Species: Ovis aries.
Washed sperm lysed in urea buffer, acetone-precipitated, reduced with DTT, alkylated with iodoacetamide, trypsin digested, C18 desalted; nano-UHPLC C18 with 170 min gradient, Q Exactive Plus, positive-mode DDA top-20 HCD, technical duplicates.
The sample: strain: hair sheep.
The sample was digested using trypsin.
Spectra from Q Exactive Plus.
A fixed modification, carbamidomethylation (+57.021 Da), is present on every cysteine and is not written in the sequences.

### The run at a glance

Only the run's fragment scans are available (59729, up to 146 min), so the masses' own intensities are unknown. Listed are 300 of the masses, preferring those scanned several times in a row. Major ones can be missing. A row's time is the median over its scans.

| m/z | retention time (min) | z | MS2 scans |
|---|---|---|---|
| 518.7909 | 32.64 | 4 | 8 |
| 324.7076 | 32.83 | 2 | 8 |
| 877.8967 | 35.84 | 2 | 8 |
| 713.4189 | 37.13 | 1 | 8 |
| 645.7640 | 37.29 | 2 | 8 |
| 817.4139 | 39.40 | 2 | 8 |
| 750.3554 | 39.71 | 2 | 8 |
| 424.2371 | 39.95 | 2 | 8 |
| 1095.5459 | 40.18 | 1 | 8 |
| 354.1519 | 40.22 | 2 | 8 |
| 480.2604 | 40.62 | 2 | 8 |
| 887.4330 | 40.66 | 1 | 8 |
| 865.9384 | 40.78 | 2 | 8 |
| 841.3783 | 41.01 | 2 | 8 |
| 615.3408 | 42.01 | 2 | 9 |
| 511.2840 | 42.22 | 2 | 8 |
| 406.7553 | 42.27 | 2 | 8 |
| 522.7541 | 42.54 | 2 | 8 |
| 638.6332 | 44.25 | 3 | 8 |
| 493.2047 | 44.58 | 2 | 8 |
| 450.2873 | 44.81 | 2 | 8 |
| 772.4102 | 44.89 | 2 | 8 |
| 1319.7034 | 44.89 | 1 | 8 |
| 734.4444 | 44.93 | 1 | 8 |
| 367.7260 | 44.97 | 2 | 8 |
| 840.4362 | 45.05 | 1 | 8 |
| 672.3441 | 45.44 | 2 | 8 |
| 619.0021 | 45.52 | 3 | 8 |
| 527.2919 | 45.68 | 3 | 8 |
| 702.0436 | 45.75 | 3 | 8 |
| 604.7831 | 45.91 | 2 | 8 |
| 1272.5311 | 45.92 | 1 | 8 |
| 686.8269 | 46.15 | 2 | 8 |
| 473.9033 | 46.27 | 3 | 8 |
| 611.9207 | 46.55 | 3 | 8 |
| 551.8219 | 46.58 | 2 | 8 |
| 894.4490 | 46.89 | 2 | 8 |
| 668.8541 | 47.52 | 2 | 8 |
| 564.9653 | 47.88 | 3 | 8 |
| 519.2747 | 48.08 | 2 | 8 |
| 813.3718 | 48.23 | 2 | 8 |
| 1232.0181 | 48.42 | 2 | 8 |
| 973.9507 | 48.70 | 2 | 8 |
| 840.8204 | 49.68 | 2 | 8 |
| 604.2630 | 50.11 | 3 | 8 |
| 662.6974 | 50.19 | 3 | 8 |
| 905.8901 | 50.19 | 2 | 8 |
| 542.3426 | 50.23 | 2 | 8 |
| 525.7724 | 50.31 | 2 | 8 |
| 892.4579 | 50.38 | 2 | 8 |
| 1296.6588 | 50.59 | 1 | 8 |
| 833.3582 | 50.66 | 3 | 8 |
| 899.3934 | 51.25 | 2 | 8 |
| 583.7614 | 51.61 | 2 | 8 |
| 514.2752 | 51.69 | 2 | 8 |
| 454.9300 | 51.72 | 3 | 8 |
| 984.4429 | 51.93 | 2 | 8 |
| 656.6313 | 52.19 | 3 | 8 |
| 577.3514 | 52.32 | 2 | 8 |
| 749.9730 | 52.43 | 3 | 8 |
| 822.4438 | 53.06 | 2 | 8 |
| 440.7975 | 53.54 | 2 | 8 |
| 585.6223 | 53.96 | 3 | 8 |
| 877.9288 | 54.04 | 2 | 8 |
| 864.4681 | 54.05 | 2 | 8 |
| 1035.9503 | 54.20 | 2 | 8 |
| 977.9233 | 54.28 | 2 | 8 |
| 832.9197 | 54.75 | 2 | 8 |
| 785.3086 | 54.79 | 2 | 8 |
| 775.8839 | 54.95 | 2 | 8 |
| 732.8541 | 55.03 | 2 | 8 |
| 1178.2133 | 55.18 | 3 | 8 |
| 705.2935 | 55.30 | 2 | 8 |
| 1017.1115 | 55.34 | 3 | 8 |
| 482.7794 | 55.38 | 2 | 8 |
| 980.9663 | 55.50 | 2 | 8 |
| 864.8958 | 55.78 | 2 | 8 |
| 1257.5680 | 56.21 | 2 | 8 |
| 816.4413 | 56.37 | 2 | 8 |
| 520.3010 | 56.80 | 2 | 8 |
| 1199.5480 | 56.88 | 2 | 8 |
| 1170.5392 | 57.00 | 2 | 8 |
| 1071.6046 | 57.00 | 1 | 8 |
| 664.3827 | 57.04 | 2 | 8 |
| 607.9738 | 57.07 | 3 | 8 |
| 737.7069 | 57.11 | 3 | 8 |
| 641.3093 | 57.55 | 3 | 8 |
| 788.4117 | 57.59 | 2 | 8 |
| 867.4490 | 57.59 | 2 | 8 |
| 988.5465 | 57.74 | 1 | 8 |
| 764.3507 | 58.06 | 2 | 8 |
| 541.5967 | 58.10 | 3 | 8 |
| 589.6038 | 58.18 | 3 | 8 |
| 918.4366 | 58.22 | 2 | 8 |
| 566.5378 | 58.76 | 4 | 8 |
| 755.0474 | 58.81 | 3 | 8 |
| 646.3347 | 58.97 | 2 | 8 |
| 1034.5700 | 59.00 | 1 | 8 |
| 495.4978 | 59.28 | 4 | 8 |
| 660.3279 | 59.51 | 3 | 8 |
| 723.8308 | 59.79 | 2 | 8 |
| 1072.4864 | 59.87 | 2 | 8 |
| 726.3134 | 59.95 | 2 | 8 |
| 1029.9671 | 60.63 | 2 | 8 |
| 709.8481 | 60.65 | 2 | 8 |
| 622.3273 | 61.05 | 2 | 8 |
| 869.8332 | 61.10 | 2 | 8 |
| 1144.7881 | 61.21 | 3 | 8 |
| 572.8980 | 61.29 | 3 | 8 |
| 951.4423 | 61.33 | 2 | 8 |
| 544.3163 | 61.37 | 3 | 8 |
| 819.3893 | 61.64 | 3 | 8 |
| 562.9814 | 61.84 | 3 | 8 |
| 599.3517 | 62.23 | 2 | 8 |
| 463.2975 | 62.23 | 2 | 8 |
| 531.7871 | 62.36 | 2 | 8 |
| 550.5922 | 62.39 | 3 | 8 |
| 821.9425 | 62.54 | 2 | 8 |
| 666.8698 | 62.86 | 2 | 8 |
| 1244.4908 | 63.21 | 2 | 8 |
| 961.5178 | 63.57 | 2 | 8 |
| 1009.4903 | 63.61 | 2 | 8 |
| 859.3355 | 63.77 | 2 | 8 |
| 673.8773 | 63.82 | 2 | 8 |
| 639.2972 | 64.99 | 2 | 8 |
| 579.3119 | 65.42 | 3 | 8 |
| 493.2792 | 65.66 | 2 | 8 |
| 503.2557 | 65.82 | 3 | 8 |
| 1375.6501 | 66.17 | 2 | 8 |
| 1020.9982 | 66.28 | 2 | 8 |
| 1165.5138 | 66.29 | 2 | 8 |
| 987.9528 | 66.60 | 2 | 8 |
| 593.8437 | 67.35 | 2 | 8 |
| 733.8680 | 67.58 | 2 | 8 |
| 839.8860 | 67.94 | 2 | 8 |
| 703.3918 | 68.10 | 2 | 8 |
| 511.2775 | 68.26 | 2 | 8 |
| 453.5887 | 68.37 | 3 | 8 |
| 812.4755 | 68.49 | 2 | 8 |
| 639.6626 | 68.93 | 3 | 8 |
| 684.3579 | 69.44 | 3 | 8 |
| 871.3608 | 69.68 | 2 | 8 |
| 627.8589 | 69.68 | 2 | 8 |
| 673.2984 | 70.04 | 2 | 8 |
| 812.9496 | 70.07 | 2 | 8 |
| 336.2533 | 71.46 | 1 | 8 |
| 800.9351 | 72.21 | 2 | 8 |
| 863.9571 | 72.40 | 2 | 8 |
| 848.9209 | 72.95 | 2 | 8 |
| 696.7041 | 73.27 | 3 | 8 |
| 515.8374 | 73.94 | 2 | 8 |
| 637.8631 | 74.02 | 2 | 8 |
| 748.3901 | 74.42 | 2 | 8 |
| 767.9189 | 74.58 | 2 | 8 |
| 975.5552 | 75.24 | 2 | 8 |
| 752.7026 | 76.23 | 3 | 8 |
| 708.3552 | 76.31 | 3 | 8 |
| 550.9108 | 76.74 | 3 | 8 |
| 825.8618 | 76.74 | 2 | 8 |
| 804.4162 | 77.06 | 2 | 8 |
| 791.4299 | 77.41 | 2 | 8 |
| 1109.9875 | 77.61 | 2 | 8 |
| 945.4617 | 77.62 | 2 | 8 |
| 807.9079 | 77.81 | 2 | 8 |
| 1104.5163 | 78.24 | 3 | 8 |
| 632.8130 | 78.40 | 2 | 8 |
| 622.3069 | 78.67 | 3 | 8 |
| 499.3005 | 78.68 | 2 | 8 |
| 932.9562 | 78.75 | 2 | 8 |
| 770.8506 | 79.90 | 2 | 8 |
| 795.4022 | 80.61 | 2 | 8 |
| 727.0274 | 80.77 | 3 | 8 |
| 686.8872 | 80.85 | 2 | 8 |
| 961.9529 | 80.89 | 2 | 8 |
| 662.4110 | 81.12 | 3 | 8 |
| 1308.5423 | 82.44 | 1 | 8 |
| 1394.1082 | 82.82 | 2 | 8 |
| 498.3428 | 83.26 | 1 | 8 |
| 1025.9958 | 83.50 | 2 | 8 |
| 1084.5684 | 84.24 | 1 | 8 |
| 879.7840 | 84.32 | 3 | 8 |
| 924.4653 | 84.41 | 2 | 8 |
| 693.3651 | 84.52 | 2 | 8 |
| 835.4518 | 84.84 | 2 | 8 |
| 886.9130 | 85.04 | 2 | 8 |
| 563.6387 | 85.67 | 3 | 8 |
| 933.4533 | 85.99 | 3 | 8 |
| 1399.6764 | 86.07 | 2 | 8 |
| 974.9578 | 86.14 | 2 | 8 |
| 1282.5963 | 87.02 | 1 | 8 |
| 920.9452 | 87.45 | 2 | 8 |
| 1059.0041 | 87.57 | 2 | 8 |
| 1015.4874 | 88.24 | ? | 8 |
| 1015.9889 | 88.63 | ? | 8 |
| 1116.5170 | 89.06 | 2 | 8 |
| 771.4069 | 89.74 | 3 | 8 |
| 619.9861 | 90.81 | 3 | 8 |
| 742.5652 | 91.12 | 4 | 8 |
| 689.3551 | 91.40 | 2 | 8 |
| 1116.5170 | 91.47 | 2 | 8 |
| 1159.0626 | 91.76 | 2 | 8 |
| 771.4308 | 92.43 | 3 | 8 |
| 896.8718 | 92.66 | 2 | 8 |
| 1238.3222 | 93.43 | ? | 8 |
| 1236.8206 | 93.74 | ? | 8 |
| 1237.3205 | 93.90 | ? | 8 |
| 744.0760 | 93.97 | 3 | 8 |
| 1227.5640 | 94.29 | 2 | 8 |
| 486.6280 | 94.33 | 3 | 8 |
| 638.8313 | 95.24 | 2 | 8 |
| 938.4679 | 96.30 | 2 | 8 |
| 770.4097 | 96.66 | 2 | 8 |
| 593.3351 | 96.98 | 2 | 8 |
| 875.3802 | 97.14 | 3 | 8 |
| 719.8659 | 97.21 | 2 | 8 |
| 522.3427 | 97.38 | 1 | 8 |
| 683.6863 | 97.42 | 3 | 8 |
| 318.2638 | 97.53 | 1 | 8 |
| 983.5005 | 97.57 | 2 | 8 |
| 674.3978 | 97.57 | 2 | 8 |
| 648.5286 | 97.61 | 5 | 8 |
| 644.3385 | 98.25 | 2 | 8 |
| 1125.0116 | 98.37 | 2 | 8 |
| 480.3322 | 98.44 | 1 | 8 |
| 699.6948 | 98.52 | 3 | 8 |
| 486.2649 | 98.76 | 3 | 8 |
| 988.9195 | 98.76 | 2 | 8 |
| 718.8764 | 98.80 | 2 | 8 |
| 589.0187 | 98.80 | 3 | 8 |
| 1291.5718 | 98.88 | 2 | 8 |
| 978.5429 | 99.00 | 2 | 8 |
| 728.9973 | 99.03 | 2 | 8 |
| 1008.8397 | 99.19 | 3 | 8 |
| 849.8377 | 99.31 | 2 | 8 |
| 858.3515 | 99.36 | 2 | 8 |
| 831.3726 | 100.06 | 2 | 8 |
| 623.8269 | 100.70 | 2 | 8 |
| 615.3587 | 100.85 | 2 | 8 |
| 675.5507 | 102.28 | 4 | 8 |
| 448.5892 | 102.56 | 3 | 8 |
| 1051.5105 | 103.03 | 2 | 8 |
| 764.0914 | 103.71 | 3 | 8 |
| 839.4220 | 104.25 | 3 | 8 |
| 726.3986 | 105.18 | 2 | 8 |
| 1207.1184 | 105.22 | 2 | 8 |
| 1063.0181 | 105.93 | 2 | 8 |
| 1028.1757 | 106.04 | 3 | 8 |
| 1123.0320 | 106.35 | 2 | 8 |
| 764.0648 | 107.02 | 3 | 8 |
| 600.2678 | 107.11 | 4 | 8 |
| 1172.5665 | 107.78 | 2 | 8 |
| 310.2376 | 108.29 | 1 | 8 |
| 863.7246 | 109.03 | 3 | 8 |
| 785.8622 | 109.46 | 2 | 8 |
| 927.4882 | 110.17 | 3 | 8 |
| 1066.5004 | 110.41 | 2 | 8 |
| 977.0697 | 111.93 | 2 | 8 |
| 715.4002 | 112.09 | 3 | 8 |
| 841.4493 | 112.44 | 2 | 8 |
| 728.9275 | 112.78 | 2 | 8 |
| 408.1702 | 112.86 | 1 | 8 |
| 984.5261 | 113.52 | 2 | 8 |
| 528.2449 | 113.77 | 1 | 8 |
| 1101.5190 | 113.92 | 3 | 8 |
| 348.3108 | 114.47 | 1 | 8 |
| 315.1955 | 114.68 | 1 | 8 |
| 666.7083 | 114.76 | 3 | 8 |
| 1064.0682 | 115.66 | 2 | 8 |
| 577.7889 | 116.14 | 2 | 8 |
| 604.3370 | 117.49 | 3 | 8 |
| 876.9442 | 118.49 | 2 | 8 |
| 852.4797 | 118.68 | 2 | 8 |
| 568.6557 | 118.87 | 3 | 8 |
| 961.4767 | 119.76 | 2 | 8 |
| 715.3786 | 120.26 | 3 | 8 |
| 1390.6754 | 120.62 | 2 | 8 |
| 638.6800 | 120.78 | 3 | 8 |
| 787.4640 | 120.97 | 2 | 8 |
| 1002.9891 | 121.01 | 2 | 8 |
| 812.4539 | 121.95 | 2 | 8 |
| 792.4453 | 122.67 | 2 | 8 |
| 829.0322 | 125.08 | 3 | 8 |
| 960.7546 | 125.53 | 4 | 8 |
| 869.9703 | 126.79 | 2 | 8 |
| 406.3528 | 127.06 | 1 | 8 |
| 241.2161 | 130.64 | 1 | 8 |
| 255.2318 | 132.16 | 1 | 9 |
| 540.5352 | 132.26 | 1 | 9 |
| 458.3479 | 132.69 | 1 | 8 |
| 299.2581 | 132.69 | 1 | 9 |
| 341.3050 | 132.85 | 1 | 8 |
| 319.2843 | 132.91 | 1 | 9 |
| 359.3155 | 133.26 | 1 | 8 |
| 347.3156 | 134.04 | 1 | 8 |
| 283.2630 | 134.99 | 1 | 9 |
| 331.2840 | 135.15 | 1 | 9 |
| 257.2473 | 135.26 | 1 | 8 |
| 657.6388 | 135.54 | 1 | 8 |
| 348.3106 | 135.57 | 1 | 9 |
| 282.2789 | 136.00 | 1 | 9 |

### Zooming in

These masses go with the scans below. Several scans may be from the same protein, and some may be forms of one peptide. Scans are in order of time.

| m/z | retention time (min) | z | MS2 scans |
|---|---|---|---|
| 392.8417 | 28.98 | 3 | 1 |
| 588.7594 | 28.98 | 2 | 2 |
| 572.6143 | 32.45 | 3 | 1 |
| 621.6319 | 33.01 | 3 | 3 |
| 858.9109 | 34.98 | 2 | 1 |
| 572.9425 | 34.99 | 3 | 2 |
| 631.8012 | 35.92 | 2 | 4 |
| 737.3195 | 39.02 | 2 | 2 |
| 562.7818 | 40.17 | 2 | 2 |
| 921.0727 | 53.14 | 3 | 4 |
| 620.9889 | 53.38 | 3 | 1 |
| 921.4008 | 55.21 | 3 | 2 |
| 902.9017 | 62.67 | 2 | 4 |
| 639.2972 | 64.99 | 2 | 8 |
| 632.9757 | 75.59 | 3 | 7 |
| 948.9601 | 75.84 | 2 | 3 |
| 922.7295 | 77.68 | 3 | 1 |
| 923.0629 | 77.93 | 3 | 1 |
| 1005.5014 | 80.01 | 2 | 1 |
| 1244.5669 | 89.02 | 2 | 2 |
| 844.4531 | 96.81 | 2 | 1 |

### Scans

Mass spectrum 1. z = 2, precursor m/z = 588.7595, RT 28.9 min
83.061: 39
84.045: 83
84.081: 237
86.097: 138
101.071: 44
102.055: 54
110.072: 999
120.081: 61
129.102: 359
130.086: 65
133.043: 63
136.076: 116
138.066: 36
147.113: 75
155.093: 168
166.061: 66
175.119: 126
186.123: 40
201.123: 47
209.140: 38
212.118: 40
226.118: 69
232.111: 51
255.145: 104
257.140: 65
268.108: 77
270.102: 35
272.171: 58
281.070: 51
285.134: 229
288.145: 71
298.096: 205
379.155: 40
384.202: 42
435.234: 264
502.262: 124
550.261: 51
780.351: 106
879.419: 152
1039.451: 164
Top candidate: HCVTEDYPR - high
Protein: Epididymal sperm binding protein 1 (ELSPBP1, A0AC11CZ01)
Peak annotations:
- 84.045: imm(E-H2O)
- 102.055: imm(E)
- 110.072: imm(H)
- 133.043: imm(C(cam))
- 136.076: imm(Y)
- 175.119: y1
- 201.123: int(VT)
- 255.145: y2-NH3
- 270.102: a2
- 272.171: y2
- 298.096: b2
- 379.155: b3-H2O
- 435.234: y3
- 550.261: y4
- 780.351: y6
- 879.419: y7
- 1039.451: y8

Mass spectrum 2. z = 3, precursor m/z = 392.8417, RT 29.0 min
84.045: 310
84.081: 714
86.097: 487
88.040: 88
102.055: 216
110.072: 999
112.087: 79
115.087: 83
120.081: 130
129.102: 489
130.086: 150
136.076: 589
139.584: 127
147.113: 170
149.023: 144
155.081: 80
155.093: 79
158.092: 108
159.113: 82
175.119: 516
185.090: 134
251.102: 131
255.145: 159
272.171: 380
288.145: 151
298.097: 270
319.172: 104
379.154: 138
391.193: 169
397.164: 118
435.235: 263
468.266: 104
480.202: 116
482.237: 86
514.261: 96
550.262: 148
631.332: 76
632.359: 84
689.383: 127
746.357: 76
Same neutral mass as scan 1, in a different charge state and at about the same time. Recurring here: scan 1's b2, y1, y2, y3 and y4.
Top candidate: HCVTEDYPR - high
Protein: Epididymal sperm binding protein 1 (ELSPBP1, A0AC11CZ01)
Peak annotations:
- 84.045: imm(E-H2O)
- 88.040: imm(D)
- 102.055: imm(E)
- 110.072: imm(H)
- 112.087: imm(R-NH3)
- 136.076: imm(Y)
- 158.092: y1-NH3
- 175.119: y1
- 255.145: y2-NH3
- 272.171: y2
- 298.097: b2
- 379.154: b3-H2O
- 397.164: b3
- 435.235: y3
- 480.202: b4-H2O
- 550.262: y4

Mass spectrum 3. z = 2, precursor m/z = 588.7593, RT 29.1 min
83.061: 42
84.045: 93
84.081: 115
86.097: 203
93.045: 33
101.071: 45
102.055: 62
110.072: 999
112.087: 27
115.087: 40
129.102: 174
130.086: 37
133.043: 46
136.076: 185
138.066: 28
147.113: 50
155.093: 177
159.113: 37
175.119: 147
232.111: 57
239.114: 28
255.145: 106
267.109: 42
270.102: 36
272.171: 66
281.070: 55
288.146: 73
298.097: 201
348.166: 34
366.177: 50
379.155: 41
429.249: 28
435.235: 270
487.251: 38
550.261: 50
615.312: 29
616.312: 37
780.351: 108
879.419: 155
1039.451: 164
The same precursor as scan 1 and at about the same time. The peaks in common include scan 1's b2, y1, y2, y3, y4, y6, y7 and y8.
Top candidate: HCVTEDYPR - high
Protein: Epididymal sperm binding protein 1 (ELSPBP1, A0AC11CZ01)
Peak annotations:
- 84.045: imm(E-H2O)
- 102.055: imm(E)
- 110.072: imm(H)
- 112.087: imm(R-NH3)
- 133.043: imm(C(cam))
- 136.076: imm(Y)
- 175.119: y1
- 255.145: y2-NH3
- 270.102: a2
- 272.171: y2
- 298.097: b2
- 379.155: b3-H2O
- 435.235: y3
- 550.261: y4
- 780.351: y6
- 879.419: y7
- 1039.451: y8

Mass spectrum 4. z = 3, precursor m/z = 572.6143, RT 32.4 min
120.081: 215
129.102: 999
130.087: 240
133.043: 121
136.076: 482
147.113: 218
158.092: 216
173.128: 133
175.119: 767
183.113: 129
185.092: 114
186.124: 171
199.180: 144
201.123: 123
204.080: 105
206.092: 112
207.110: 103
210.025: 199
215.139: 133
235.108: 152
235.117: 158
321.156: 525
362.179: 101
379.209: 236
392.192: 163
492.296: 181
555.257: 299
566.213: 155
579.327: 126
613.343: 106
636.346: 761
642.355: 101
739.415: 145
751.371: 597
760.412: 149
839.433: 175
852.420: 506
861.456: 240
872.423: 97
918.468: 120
Top candidate: GKPHNGCITDGSLFGR - high
Protein: Epididymal sperm binding protein 1 (ELSPBP1, A0AC11CZ01)
Peak annotations:
- 120.081: imm(F)
- 133.043: imm(C(cam))
- 158.092: y1-NH3
- 175.119: y1
- 186.124: b2
- 362.179: y3-NH3
- 379.209: y3
- 492.296: y4
- 566.213: int(PHNGC)
- 579.327: y5
- 636.346: y6
- 751.371: y7
- 852.420: y8

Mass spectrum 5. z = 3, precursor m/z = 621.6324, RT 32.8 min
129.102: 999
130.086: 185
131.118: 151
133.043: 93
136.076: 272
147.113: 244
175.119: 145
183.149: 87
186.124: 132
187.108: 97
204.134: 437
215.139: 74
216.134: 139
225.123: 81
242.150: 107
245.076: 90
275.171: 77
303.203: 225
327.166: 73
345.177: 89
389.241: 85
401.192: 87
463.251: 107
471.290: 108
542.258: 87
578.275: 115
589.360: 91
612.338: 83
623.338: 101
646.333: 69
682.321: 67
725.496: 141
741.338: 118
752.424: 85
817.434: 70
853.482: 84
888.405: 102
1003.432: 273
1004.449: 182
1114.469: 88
Top candidate: unknown

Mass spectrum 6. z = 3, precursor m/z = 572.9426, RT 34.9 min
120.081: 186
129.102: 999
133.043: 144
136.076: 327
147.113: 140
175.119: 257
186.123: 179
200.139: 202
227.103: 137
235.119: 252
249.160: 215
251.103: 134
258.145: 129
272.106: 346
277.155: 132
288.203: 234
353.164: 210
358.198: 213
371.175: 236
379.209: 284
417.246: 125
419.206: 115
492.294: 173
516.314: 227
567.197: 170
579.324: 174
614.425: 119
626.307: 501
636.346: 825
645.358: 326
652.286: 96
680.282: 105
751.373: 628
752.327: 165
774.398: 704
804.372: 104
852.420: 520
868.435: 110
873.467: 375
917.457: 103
Against scan 4, the neutral mass is about 0.98 Da heavier. The peaks in common include scan 4's b2, y1, y3, y4, y5, y6, y7 and y8.
Top candidate: GKPHN[Deamidated]GCITDGSLFGR - fairly high
Protein: Epididymal sperm binding protein 1 (ELSPBP1, A0AC11CZ01)
Peak annotations:
- 120.081: imm(F)
- 133.043: imm(C(cam))
- 175.119: y1
- 186.123: b2
- 258.145: int(GSL)
- 379.209: y3
- 492.294: y4
- 567.197: int(PHN[Deamidated]GC)
- 579.324: y5
- 636.346: y6
- 680.282: int(PHN[Deamidated]GCI)
- 751.373: y7
- 852.420: y8

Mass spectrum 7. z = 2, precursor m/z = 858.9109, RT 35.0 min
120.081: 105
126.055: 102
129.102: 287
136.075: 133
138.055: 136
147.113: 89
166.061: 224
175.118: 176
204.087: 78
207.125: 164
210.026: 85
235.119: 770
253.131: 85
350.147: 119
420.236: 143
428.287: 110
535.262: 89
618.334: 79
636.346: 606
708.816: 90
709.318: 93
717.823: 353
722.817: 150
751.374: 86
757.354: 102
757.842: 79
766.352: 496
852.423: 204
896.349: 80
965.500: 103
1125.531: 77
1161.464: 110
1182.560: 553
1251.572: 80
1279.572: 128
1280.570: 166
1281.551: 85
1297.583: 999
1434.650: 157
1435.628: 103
The same neutral mass as scan 6, at another charge and at about the same time. The peaks in common include scan 6's y1, y6, y7 and y8.
Top candidate: GKPHN[Deamidated]GCITDGSLFGR - high
Protein: Epididymal sperm binding protein 1 (ELSPBP1, A0AC11CZ01)
Peak annotations:
- 120.081: imm(F)
- 175.118: y1
- 207.125: int(PH-CO)
- 235.119: int(PH)
- 350.147: int(PHN[Deamidated])
- 420.236: b4
- 535.262: b5
- 618.334: y6-H2O
- 636.346: y6
- 708.816: y13-H2O++
- 709.318: y13-NH3++
- 717.823: y13++
- 751.374: y7
- 757.354: y14-H2O++
- 757.842: y14-NH3++
- 766.352: y14++
- 852.423: y8
- 965.500: y9
- 1125.531: y10
- 1182.560: y11
- 1279.572: y12-H2O
- 1280.570: y12-NH3
- 1297.583: y12
- 1434.650: y13

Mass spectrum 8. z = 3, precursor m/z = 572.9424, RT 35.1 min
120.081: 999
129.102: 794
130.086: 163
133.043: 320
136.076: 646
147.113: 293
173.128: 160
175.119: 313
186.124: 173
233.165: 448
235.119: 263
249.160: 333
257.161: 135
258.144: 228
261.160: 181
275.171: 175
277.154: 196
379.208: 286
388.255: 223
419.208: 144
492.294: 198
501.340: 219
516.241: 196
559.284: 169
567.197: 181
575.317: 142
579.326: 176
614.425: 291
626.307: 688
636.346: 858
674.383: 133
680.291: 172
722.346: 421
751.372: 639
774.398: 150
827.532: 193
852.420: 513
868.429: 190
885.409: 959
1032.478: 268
Same precursor as scan 6 and at about the same time. Recurring here: scan 6's b2, y1, y3, y4, y5, y6, y7 and y8.
Top candidate: GKPHN[Deamidated]GCITDGSLFGR - fairly high
Protein: Epididymal sperm binding protein 1 (ELSPBP1, A0AC11CZ01)
Peak annotations:
- 120.081: imm(F)
- 133.043: imm(C(cam))
- 175.119: y1
- 186.124: b2
- 258.144: int(GSL)
- 379.208: y3
- 492.294: y4
- 567.197: int(PHN[Deamidated]GC)
- 579.326: y5
- 636.346: y6
- 751.372: y7
- 852.420: y8

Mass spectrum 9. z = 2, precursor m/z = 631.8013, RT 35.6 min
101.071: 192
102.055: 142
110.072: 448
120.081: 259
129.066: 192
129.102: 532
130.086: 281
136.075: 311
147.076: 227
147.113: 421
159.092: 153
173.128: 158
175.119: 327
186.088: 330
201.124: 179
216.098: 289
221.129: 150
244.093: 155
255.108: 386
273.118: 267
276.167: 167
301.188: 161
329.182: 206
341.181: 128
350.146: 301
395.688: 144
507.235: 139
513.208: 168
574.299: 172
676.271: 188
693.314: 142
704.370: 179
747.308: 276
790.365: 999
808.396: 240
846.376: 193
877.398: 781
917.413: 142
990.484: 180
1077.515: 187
Top candidate: ANSLSPWCATR - high
Protein: Epididymal sperm binding protein 1 (ELSPBP1, A0AC11CZ01)
Peak annotations:
- 159.092: imm(W)
- 173.128: int(SL-CO)
- 175.119: y1
- 186.088: b2
- 201.124: int(SL)
- 255.108: b3-H2O
- 273.118: b3
- 276.167: y2
- 395.688: y6++
- 507.235: y4
- 693.314: y5
- 790.365: y6
- 877.398: y7
- 990.484: y8
- 1077.515: y9

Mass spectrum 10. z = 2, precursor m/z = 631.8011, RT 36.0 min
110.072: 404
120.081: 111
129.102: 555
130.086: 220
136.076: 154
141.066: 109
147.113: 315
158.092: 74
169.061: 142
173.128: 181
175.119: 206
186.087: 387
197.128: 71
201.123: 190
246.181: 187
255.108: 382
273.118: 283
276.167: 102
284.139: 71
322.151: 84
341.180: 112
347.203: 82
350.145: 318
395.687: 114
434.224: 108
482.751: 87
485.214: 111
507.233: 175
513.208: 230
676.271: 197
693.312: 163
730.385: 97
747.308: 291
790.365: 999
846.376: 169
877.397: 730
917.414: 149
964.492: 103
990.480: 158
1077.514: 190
The same precursor as scan 9 and at about the same time. Shared peaks include scan 9's y2, y4, y5, y6, y6++, y7, y8 and y9.
Top candidate: ANSLSPWCATR - high
Protein: Epididymal sperm binding protein 1 (ELSPBP1, A0AC11CZ01)
Peak annotations:
- 158.092: a2
- 169.061: b2-NH3
- 173.128: int(SL-CO)
- 175.119: y1
- 186.087: b2
- 201.123: int(SL)
- 255.108: b3-H2O
- 273.118: b3
- 276.167: y2
- 284.139: int(PW)
- 347.203: y3
- 395.687: y6++
- 507.233: y4
- 693.312: y5
- 790.365: y6
- 877.397: y7
- 990.480: y8
- 1077.514: y9

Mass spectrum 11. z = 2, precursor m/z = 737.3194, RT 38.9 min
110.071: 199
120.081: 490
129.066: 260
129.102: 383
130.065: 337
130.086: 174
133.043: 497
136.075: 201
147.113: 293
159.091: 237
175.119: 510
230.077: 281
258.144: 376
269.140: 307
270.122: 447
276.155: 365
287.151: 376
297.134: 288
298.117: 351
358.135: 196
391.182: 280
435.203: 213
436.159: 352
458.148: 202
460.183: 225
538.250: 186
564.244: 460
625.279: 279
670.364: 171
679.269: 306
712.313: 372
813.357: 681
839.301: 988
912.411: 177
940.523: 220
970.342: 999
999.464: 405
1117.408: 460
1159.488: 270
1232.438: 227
Top candidate: QWCSVTSSFDEK - high
Protein: Epididymal sperm binding protein 1 (ELSPBP1, A0AC11CZ01)
Peak annotations:
- 120.081: imm(F)
- 129.102: y1-H2O
- 130.086: y1-NH3
- 133.043: imm(C(cam))
- 147.113: y1
- 159.091: imm(W)
- 258.144: y2-H2O
- 276.155: y2
- 287.151: a2
- 297.134: b2-H2O
- 298.117: b2-NH3
- 391.182: y3
- 458.148: b3-NH3
- 538.250: y4
- 625.279: y5
- 712.313: y6
- 813.357: y7
- 999.464: y9
- 1159.488: y10
Another precursor seems to contribute: GANDFMCDEMER (2+), giving b2 129.066, y1 175.119, b4 358.135, y3 435.203, y4 564.244, y5 679.269, y6 839.301, y7 970.342, y8 1117.408, y9 1232.438

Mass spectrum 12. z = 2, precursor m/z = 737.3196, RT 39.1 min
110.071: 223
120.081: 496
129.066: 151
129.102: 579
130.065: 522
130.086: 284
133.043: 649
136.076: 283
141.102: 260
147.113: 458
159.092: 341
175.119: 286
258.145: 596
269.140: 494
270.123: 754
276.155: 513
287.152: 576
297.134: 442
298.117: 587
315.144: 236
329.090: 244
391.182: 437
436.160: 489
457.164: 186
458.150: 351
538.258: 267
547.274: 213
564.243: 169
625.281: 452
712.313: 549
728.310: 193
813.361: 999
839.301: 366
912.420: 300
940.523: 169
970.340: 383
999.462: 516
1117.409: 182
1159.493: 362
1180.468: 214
The same precursor as scan 11 and at about the same time. Shared peaks include that scan's y1, y2, y3, y5, y6, y7, y9 and y10.
Top candidate: QWCSVTSSFDEK - high
Protein: Epididymal sperm binding protein 1 (ELSPBP1, A0AC11CZ01)
Peak annotations:
- 120.081: imm(F)
- 129.102: y1-H2O
- 130.086: y1-NH3
- 133.043: imm(C(cam))
- 147.113: y1
- 159.092: imm(W)
- 258.145: y2-H2O
- 276.155: y2
- 287.152: a2
- 297.134: b2-H2O
- 298.117: b2-NH3
- 315.144: b2
- 391.182: y3
- 457.164: b3-H2O
- 458.150: b3-NH3
- 625.281: y5
- 712.313: y6
- 728.310: parent-H2O++
- 813.361: y7
- 999.462: y9
- 1159.493: y10
- 1180.468: b10-H2O
Another precursor seems to contribute: GANDFMCDEMER (2+), giving b2 129.066, y1 175.119, y4 564.243, y6 839.301, y7 970.340, y8 1117.409

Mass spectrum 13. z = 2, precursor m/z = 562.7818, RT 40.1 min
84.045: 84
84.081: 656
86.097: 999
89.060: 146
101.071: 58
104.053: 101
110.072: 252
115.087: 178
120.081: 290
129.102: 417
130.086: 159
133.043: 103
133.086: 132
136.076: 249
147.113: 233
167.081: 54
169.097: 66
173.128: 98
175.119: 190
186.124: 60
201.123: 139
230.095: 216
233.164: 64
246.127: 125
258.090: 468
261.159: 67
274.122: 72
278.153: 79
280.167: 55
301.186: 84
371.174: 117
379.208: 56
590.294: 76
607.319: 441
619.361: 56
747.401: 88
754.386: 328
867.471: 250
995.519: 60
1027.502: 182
Top candidate: PCIFPATYR - high
Protein: Epididymal sperm binding protein 1 (ELSPBP1, A0AC11CZ01)
Peak annotations:
- 86.097: imm(L/I)
- 120.081: imm(F)
- 133.043: imm(C(cam))
- 136.076: imm(Y)
- 169.097: int(PA)
- 175.119: y1
- 230.095: a2
- 233.164: int(IF-CO)
- 246.127: int(CI-CO)
- 258.090: b2
- 261.159: int(IF)
- 274.122: int(CI)
- 371.174: b3
- 590.294: y5-NH3
- 607.319: y5
- 754.386: y6
- 867.471: y7
- 1027.502: y8

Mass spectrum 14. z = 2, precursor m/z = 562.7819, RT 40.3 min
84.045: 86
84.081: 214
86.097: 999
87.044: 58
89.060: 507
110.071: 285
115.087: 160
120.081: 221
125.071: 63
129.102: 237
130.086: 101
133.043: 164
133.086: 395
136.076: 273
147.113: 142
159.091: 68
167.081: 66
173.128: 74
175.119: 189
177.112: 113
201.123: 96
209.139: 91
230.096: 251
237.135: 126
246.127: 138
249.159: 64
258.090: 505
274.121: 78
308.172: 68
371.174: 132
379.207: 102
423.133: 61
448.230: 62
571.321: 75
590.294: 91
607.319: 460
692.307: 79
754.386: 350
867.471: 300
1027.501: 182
Same precursor as scan 13 and at about the same time. Shared peaks include that scan's b2, b3, y1, y5, y6, y7 and y8.
Top candidate: PCIFPATYR - high
Protein: Epididymal sperm binding protein 1 (ELSPBP1, A0AC11CZ01)
Peak annotations:
- 86.097: imm(L/I)
- 120.081: imm(F)
- 133.043: imm(C(cam))
- 136.076: imm(Y)
- 175.119: y1
- 230.096: a2
- 246.127: int(CI-CO)
- 258.090: b2
- 274.121: int(CI)
- 371.174: b3
- 590.294: y5-NH3
- 607.319: y5
- 754.386: y6
- 867.471: y7
- 1027.501: y8

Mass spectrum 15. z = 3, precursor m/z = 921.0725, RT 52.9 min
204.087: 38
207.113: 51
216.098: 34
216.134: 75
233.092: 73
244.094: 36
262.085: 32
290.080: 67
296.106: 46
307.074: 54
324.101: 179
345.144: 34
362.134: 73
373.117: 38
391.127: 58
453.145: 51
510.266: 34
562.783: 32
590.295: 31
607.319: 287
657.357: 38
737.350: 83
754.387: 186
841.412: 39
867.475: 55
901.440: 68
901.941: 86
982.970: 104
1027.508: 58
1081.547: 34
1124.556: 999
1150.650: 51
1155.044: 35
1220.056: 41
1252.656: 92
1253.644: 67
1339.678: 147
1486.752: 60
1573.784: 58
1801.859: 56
Relative to scan 14, the neutral mass is about 1636.65 Da heavier. Shared peaks include scan 14's y5, y6, y7 and y8.
Top candidate: YCETNEYGGNSFSKPCIFPATYR - high
Protein: Epididymal sperm binding protein 1 (ELSPBP1, A0AC11CZ01)
Peak annotations:
- 216.098: int(TN)
- 216.134: int(SK)
- 244.094: int(NE)
- 262.085: int(CE-CO)
- 290.080: int(CE)
- 296.106: a2
- 324.101: b2
- 345.144: int(ETN)
- 373.117: int(CET-H2O)
- 391.127: int(CET)
- 453.145: b3
- 510.266: y4
- 562.783: y9++
- 590.295: y5-NH3
- 607.319: y5
- 754.387: y6
- 867.475: y7
- 901.440: y16++
- 901.941: y16++ 13C
- 982.970: y17++
- 1027.508: y8
- 1124.556: y9
- 1155.044: y20++
- 1252.656: y10
- 1339.678: y11
- 1486.752: y12
- 1573.784: y13
- 1801.859: y16

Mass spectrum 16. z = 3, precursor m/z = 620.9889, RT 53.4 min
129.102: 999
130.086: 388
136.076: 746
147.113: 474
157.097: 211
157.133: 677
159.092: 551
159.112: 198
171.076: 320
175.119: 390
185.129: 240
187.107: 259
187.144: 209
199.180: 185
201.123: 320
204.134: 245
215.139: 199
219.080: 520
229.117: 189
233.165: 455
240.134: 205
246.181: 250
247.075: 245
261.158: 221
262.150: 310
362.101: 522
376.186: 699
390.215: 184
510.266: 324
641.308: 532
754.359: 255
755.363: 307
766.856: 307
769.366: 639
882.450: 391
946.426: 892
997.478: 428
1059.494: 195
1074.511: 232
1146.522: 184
Top candidate: ALFLDVQKPSQDEWGK - fairly high
Protein: Ferritin (JEQ12_005529, A0A6P3ECH0)
Peak annotations:
- 129.102: y1-H2O
- 130.086: y1-NH3
- 147.113: y1
- 157.133: a2
- 159.092: imm(W)
- 185.129: b2
- 187.107: y2-NH3
- 204.134: y2
- 376.186: int(FLD)
- 390.215: y3
- 946.426: y8
- 1074.511: y9

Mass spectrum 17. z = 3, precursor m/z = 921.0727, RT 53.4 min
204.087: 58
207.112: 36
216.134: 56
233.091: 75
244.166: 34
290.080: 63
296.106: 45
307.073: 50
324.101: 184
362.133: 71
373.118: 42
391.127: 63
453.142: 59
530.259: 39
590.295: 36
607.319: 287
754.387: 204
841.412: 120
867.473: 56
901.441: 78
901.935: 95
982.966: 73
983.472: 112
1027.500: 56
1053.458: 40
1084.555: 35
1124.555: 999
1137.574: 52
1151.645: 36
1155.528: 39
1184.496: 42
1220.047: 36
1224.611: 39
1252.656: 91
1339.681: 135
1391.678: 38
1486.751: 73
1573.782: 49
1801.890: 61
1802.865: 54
Same precursor as scan 15. Shared peaks include that scan's y8, y9, y10, y11, y12, y13, y16++ and y17++.
Top candidate: YCETNEYGGNSFSKPCIFPATYR - high
Protein: Epididymal sperm binding protein 1 (ELSPBP1, A0AC11CZ01)
Peak annotations:
- 216.134: int(SK)
- 290.080: int(CE)
- 296.106: a2
- 324.101: b2
- 373.118: int(CET-H2O)
- 391.127: int(CET)
- 453.142: b3
- 590.295: y5-NH3
- 607.319: y5
- 754.387: y6
- 867.473: y7
- 901.441: y16++
- 901.935: y16++ 13C
- 982.966: y17++
- 983.472: y17++ 13C
- 1027.500: y8
- 1124.555: y9
- 1252.656: y10
- 1339.681: y11
- 1486.751: y12
- 1573.782: y13

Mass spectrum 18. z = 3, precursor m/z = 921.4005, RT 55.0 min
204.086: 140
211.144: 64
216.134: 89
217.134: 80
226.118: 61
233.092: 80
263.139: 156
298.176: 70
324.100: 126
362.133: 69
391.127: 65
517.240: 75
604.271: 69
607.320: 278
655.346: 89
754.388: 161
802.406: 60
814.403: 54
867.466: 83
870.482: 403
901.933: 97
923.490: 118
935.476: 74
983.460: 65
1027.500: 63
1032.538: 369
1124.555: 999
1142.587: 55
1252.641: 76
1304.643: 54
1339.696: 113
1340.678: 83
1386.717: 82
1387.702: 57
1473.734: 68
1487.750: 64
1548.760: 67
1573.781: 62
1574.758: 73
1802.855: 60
Compared with scan 17, this peptide measures about 0.98 Da heavier. The peaks in common include that scan's y5, y6, y7, y8, y9, y10, y11 and y13. Shifted by that mass, divided by the ion's charge: that scan's y16++ to 901.933, y17++ to 983.460.
Top candidate: YCETNEYGGN[Deamidated]SFSKPCIFPATYR - fairly high
Protein: Epididymal sperm binding protein 1 (ELSPBP1, A0AC11CZ01)
Peak annotations:
- 216.134: int(SK)
- 324.100: b2
- 391.127: int(CET)
- 607.320: y5
- 754.388: y6
- 867.466: y7
- 901.933: y16++
- 983.460: y17++
- 1027.500: y8
- 1124.555: y9
- 1252.641: y10
- 1339.696: y11
- 1573.781: y13
- 1802.855: y16

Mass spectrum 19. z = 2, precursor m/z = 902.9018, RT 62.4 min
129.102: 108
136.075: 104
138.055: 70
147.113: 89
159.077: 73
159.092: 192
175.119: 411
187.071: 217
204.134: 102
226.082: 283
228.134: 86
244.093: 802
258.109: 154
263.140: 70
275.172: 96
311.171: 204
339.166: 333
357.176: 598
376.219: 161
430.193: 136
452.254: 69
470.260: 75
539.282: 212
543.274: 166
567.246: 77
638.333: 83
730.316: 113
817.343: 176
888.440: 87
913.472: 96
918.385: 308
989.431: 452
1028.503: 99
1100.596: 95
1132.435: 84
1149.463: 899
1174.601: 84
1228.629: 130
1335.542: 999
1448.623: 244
Top candidate: ENLLWCATSYNYDR - high
Protein: Epididymal sperm binding protein 1 (ELSPBP1, A0AC11CZ01)
Peak annotations:
- 136.075: imm(Y)
- 159.092: imm(W)
- 175.119: y1
- 226.082: b2-H2O
- 228.134: int(NL)
- 244.093: b2
- 339.166: b3-H2O
- 357.176: b3
- 452.254: b4-H2O
- 470.260: b4
- 567.246: y4
- 638.333: b5-H2O
- 730.316: y5
- 817.343: y6
- 989.431: y8
- 1132.435: y9-NH3
- 1149.463: y9
- 1335.542: y10
- 1448.623: y11
Another precursor seems to contribute: GEADAMSLDGGFIYTAGK (2+), giving y1 147.113, b2 187.071, y2 204.134, b3 258.109, y3 275.172, y4 376.219, y5 539.282, y9 913.472, y10 1028.503

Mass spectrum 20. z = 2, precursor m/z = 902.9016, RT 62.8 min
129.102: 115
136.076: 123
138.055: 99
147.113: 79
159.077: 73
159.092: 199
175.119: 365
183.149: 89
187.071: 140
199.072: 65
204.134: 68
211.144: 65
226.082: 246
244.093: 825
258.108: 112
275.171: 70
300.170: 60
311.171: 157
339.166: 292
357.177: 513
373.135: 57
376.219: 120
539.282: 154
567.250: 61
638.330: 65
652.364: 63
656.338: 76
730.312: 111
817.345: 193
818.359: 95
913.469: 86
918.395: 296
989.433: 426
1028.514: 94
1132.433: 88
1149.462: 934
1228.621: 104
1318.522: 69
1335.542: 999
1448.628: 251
The same precursor as scan 19 and at about the same time. The peaks in common include that scan's y1, y4, y5, y6, y8, y9, y10 and y11.
Top candidate: ENLLWCATSYNYDR - high
Protein: Epididymal sperm binding protein 1 (ELSPBP1, A0AC11CZ01)
Peak annotations:
- 136.076: imm(Y)
- 159.092: imm(W)
- 175.119: y1
- 226.082: b2-H2O
- 244.093: b2
- 300.170: int(LW)
- 339.166: b3-H2O
- 357.177: b3
- 567.250: y4
- 638.330: b5-H2O
- 656.338: b5
- 730.312: y5
- 817.345: y6
- 918.395: y7
- 989.433: y8
- 1132.433: y9-NH3
- 1149.462: y9
- 1318.522: y10-NH3
- 1335.542: y10
- 1448.628: y11
Another precursor seems to contribute: GEADAMSLDGGFIYTAGK (2+), giving y1 147.113, b2 187.071, y2 204.134, b3 258.108, y3 275.171, b4 373.135, y4 376.219, y5 539.282, y6 652.364, y12 1228.621

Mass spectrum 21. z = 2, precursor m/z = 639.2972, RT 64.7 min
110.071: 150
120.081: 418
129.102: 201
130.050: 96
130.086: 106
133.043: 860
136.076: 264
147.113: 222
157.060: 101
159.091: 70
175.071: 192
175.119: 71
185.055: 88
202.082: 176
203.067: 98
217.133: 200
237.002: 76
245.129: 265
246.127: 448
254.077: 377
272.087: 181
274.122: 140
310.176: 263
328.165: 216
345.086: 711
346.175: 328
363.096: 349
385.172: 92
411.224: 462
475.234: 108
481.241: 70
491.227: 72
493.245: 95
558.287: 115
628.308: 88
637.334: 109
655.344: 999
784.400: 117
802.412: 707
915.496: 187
Top candidate: DSCIFPFTYK - high
Protein: Epididymal sperm binding protein 1 (ELSPBP1, A0AC11CZ01)
Peak annotations:
- 120.081: imm(F)
- 129.102: y1-H2O
- 130.086: y1-NH3
- 133.043: imm(C(cam))
- 136.076: imm(Y)
- 147.113: y1
- 175.071: a2
- 185.055: b2-H2O
- 203.067: b2
- 217.133: int(FP-CO)
- 245.129: int(FP)
- 246.127: int(CI-CO)
- 274.122: int(CI)
- 310.176: y2
- 328.165: int(PFT-H2O)
- 345.086: b3-H2O
- 346.175: int(PFT)
- 363.096: b3
- 411.224: y3
- 493.245: int(FPFT)
- 558.287: y4
- 637.334: y5-H2O
- 655.344: y5
- 784.400: y6-H2O
- 802.412: y6
- 915.496: y7

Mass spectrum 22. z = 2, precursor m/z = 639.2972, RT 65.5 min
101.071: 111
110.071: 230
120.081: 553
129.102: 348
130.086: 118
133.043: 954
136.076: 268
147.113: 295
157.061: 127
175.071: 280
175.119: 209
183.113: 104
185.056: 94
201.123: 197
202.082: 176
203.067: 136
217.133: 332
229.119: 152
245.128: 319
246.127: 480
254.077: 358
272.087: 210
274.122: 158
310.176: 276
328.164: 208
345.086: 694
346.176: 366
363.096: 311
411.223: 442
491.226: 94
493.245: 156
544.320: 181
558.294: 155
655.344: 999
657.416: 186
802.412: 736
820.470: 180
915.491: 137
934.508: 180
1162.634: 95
The same precursor as scan 21. Recurring here: scan 21's b3, y1, y2, y3, y4, y5, y6 and y7.
Top candidate: DSCIFPFTYK - high
Protein: Epididymal sperm binding protein 1 (ELSPBP1, A0AC11CZ01)
Peak annotations:
- 120.081: imm(F)
- 129.102: y1-H2O
- 130.086: y1-NH3
- 133.043: imm(C(cam))
- 136.076: imm(Y)
- 147.113: y1
- 175.071: a2
- 185.056: b2-H2O
- 203.067: b2
- 217.133: int(FP-CO)
- 245.128: int(FP)
- 246.127: int(CI-CO)
- 274.122: int(CI)
- 310.176: y2
- 328.164: int(PFT-H2O)
- 345.086: b3-H2O
- 346.176: int(PFT)
- 363.096: b3
- 411.223: y3
- 493.245: int(FPFT)
- 558.294: y4
- 655.344: y5
- 802.412: y6
- 915.491: y7

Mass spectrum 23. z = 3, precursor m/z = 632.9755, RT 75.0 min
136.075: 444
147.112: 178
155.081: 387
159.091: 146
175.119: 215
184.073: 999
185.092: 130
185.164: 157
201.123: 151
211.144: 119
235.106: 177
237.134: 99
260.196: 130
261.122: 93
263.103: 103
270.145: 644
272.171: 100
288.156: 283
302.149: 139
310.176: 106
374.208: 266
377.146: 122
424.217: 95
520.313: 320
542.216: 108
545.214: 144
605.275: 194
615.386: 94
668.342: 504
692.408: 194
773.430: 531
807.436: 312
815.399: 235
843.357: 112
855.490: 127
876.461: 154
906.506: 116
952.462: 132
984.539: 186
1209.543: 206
Top candidate: SSLVPGFPCHFPFNYK - high
Protein: Epididymal sperm binding protein 1 (ELSPBP1, A0AC11CZ01)
Peak annotations:
- 136.075: imm(Y)
- 147.112: y1
- 270.145: b3-H2O
- 288.156: b3
- 302.149: int(PGF)
- 310.176: y2
- 424.217: y3
- 542.216: int(FPCH)
- 605.275: y9++
- 668.342: y5
- 815.399: y6
- 952.462: y7
- 1209.543: y9

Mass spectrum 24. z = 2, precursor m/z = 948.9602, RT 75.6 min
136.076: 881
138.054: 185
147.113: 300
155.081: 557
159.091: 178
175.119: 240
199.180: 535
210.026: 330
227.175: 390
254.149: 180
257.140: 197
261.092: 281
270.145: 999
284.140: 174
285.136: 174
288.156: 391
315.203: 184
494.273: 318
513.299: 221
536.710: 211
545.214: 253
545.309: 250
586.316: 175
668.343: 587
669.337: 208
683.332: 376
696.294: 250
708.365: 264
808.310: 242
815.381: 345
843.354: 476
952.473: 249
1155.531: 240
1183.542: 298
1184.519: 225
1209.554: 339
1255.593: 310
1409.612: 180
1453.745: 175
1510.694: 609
Same neutral mass as scan 23, in a different charge state. Shared peaks include scan 23's b3, y1, y5, y7 and y9.
Top candidate: SSLVPGFPCHFPFNYK - fairly high
Protein: Epididymal sperm binding protein 1 (ELSPBP1, A0AC11CZ01)
Peak annotations:
- 136.076: imm(Y)
- 147.113: y1
- 254.149: int(VPG)
- 270.145: b3-H2O
- 288.156: b3
- 668.343: y5
- 696.294: int(PGFPCH)
- 952.473: y7
- 1209.554: y9
- 1510.694: y12

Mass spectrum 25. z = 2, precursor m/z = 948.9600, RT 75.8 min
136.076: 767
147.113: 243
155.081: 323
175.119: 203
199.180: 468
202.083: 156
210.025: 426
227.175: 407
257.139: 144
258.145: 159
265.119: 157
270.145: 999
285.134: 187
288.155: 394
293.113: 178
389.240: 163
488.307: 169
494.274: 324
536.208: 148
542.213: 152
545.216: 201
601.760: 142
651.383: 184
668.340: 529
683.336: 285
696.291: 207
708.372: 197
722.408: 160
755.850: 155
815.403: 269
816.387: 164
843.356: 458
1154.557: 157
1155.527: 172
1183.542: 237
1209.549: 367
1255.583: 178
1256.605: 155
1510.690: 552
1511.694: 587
Same precursor as scan 24 and at about the same time. The peaks in common include scan 24's b3, y1, y5, y9 and y12.
Top candidate: SSLVPGFPCHFPFNYK - fairly high
Protein: Epididymal sperm binding protein 1 (ELSPBP1, A0AC11CZ01)
Peak annotations:
- 136.076: imm(Y)
- 147.113: y1
- 270.145: b3-H2O
- 288.155: b3
- 668.340: y5
- 696.291: int(PGFPCH)
- 755.850: y12++
- 815.403: y6
- 1209.549: y9
- 1510.690: y12
- 1511.694: y12 13C

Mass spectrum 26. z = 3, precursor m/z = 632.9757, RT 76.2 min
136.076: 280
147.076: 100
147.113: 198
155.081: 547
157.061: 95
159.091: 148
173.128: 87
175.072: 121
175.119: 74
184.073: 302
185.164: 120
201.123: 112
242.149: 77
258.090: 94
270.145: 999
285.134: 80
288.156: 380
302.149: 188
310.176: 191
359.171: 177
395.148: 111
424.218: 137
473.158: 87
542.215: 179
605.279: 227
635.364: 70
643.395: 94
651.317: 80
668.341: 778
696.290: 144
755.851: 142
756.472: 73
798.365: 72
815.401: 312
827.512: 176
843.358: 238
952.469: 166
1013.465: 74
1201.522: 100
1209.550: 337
The same neutral mass as scan 25, in a different charge state and at about the same time. Shared peaks include that scan's b3, y1, y5, y6, y9 and y12++.
Top candidate: SSLVPGFPCHFPFNYK - high
Protein: Epididymal sperm binding protein 1 (ELSPBP1, A0AC11CZ01)
Peak annotations:
- 136.076: imm(Y)
- 147.076: a2
- 147.113: y1
- 155.081: int(PG)
- 157.061: b2-H2O
- 173.128: int(SL-CO)
- 175.072: b2
- 201.123: int(SL)
- 258.090: int(PC)
- 270.145: b3-H2O
- 285.134: int(HF)
- 288.156: b3
- 302.149: int(PGF)
- 310.176: y2
- 359.171: int(PFN)
- 395.148: int(PCH)
- 424.218: y3
- 542.215: int(FPCH)
- 605.279: y9++
- 651.317: y5-NH3
- 668.341: y5
- 696.290: int(PGFPCH)
- 755.851: y12++
- 815.401: y6
- 952.469: y7
- 1209.550: y9

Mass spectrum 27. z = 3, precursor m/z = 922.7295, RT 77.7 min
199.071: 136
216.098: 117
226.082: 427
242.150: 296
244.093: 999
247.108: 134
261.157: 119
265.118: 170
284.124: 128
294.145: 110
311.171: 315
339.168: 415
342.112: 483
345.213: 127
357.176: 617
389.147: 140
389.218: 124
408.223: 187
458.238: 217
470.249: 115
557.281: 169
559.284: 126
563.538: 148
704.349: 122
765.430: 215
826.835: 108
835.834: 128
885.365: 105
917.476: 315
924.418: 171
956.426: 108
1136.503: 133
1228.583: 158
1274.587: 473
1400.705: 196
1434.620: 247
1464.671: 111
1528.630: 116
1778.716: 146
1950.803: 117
Against scan 19, this peptide measures about 961.38 Da heavier. Recurring here: that scan's b2 and b3. Shifted by that mass: that scan's y1 to 1136.503 (y8 here), y4 to 1528.630 (y11 here), y6 to 1778.716 (y13 here), y8 to 1950.803 (y15 here).
Top candidate: ENLLWCATSYNYDRDHTWVYC - fairly high
Protein: Epididymal sperm binding protein 1 (ELSPBP1, A0AC11CZ01)
Peak annotations:
- 216.098: a2
- 226.082: b2-H2O
- 244.093: b2
- 339.168: b3-H2O
- 342.112: y2
- 357.176: b3
- 1136.503: y8
- 1528.630: y11
- 1778.716: y13
- 1950.803: y15

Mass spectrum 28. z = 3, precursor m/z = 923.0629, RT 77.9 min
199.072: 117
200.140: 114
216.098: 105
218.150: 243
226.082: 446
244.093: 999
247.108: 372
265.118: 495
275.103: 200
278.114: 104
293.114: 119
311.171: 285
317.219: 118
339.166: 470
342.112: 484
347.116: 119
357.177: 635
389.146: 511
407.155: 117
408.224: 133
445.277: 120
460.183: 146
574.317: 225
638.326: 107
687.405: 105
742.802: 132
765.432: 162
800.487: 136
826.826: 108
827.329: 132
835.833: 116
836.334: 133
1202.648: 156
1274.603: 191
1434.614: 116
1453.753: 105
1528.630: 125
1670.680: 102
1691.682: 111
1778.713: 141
Top candidate: ENLLWCATSYNYDRDHTWVYC picked at isotope +1 - fairly high
Protein: Epididymal sperm binding protein 1 (ELSPBP1, A0AC11CZ01)
Peak annotations:
- 216.098: a2
- 226.082: b2-H2O
- 244.093: b2
- 278.114: int(YN)
- 339.166: b3-H2O
- 342.112: y2
- 347.116: int(WC)
- 357.177: b3
- 638.326: b5-H2O
- 1528.630: y11
- 1691.682: y12
- 1778.713: y13

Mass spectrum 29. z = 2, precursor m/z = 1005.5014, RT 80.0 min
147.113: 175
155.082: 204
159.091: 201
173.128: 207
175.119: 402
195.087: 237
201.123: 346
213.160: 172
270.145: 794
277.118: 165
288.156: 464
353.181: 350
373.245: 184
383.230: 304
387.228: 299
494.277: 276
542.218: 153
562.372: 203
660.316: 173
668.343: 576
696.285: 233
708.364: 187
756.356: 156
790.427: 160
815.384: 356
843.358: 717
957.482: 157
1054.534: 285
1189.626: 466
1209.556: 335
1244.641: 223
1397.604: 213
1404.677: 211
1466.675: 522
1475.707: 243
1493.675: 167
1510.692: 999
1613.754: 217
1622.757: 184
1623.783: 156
Relative to scan 24, this peptide measures about 113.08 Da heavier. Shared peaks include that scan's y1, y5, y9 and y12.
Top candidate: ISSLVPGFPCHFPFNYK - fairly high
Protein: Epididymal sperm binding protein 1 (ELSPBP1, A0AC11CZ01)
Peak annotations:
- 147.113: y1
- 173.128: a2
- 201.123: b2
- 270.145: b3-H2O
- 288.156: b3
- 383.230: b4-H2O
- 542.218: int(FPCH)
- 668.343: y5
- 1209.556: y9
- 1493.675: y12-NH3
- 1510.692: y12

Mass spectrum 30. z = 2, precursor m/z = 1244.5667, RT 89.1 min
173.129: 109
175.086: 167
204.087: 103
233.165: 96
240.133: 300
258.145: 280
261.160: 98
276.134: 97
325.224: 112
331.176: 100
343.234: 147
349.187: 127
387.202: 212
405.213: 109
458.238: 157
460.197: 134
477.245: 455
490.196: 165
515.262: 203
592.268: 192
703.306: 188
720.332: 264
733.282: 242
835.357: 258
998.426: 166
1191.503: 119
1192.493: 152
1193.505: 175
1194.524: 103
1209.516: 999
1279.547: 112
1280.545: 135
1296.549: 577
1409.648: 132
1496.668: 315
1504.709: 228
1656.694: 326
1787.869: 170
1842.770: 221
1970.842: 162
Top candidate: none found

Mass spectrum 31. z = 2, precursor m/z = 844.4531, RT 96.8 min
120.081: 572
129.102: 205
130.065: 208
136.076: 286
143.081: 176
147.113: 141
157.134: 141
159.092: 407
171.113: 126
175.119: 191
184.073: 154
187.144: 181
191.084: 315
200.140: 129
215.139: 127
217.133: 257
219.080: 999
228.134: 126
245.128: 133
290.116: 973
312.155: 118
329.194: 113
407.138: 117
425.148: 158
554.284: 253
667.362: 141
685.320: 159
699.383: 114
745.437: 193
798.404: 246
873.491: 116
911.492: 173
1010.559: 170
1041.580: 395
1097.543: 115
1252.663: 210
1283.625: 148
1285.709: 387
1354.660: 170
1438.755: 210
Top candidate: SMAIPFPDVELIVEK - fairly high
Protein: Exonuclease 1 (JEQ12_003640, A0A835ZUR2)
Peak annotations:
- 120.081: imm(F)
- 129.102: y1-H2O
- 147.113: y1
- 191.084: a2
- 219.080: b2
- 290.116: b3
- 312.155: int(PDV)
- 554.284: int(PDVEL)
- 667.362: int(PDVELI)
- 685.320: int(PFPDVE)
- 1041.580: y9
- 1285.709: y11

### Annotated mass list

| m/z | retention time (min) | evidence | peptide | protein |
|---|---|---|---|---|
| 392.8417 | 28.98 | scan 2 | HCVTEDYPR | ELSPBP1 |
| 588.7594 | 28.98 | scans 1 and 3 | HCVTEDYPR | ELSPBP1 |
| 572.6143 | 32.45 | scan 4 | GKPHNGCITDGSLFGR | ELSPBP1 |
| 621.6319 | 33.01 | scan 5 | no label | - |
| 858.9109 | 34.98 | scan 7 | GKPHN[Deamidated]GCITDGSLFGR | ELSPBP1 |
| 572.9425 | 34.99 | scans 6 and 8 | GKPHN[Deamidated]GCITDGSLFGR | ELSPBP1 |
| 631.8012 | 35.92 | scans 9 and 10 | ANSLSPWCATR | ELSPBP1 |
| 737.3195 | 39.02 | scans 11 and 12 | QWCSVTSSFDEK | ELSPBP1 |
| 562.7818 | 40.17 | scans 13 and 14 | PCIFPATYR | ELSPBP1 |
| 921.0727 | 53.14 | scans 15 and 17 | YCETNEYGGNSFSKPCIFPATYR | ELSPBP1 |
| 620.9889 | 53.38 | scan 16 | ALFLDVQKPSQDEWGK | Ferritin (A0A6P3ECH0) |
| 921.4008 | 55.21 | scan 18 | YCETNEYGGN[Deamidated]SFSKPCIFPATYR | ELSPBP1 |
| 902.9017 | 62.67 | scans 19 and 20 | ENLLWCATSYNYDR | ELSPBP1 |
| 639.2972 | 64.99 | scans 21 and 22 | DSCIFPFTYK | ELSPBP1 |
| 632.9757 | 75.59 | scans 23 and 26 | SSLVPGFPCHFPFNYK | ELSPBP1 |
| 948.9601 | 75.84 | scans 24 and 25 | SSLVPGFPCHFPFNYK | ELSPBP1 |
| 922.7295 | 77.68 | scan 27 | ENLLWCATSYNYDRDHTWVYC | ELSPBP1 |
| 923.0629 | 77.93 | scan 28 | ENLLWCATSYNYDRDHTWVYC picked at isotope +1 | ELSPBP1 |
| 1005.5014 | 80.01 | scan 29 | ISSLVPGFPCHFPFNYK | ELSPBP1 |
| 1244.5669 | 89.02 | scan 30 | no label | - |
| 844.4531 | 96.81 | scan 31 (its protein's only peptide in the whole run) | SMAIPFPDVELIVEK | Exonuclease 1 (A0A835ZUR2) (rests on one peptide) |

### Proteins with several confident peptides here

- Scans 1, 2, 3, 4, 6, 7, 8, 9, 10, 11, 12, 13, 14, 15, 17, 18, 19, 20, 21, 22, 23, 24, 25, 26, 27, 28 and 29: 11 peptides of Epididymal sperm binding protein 1 (ELSPBP1, A0AC11CZ01). These scans cover residues 57-66, 76-86, 95-103, 112-139, 144-166, 203-219 and 233-253 of its 253 residues.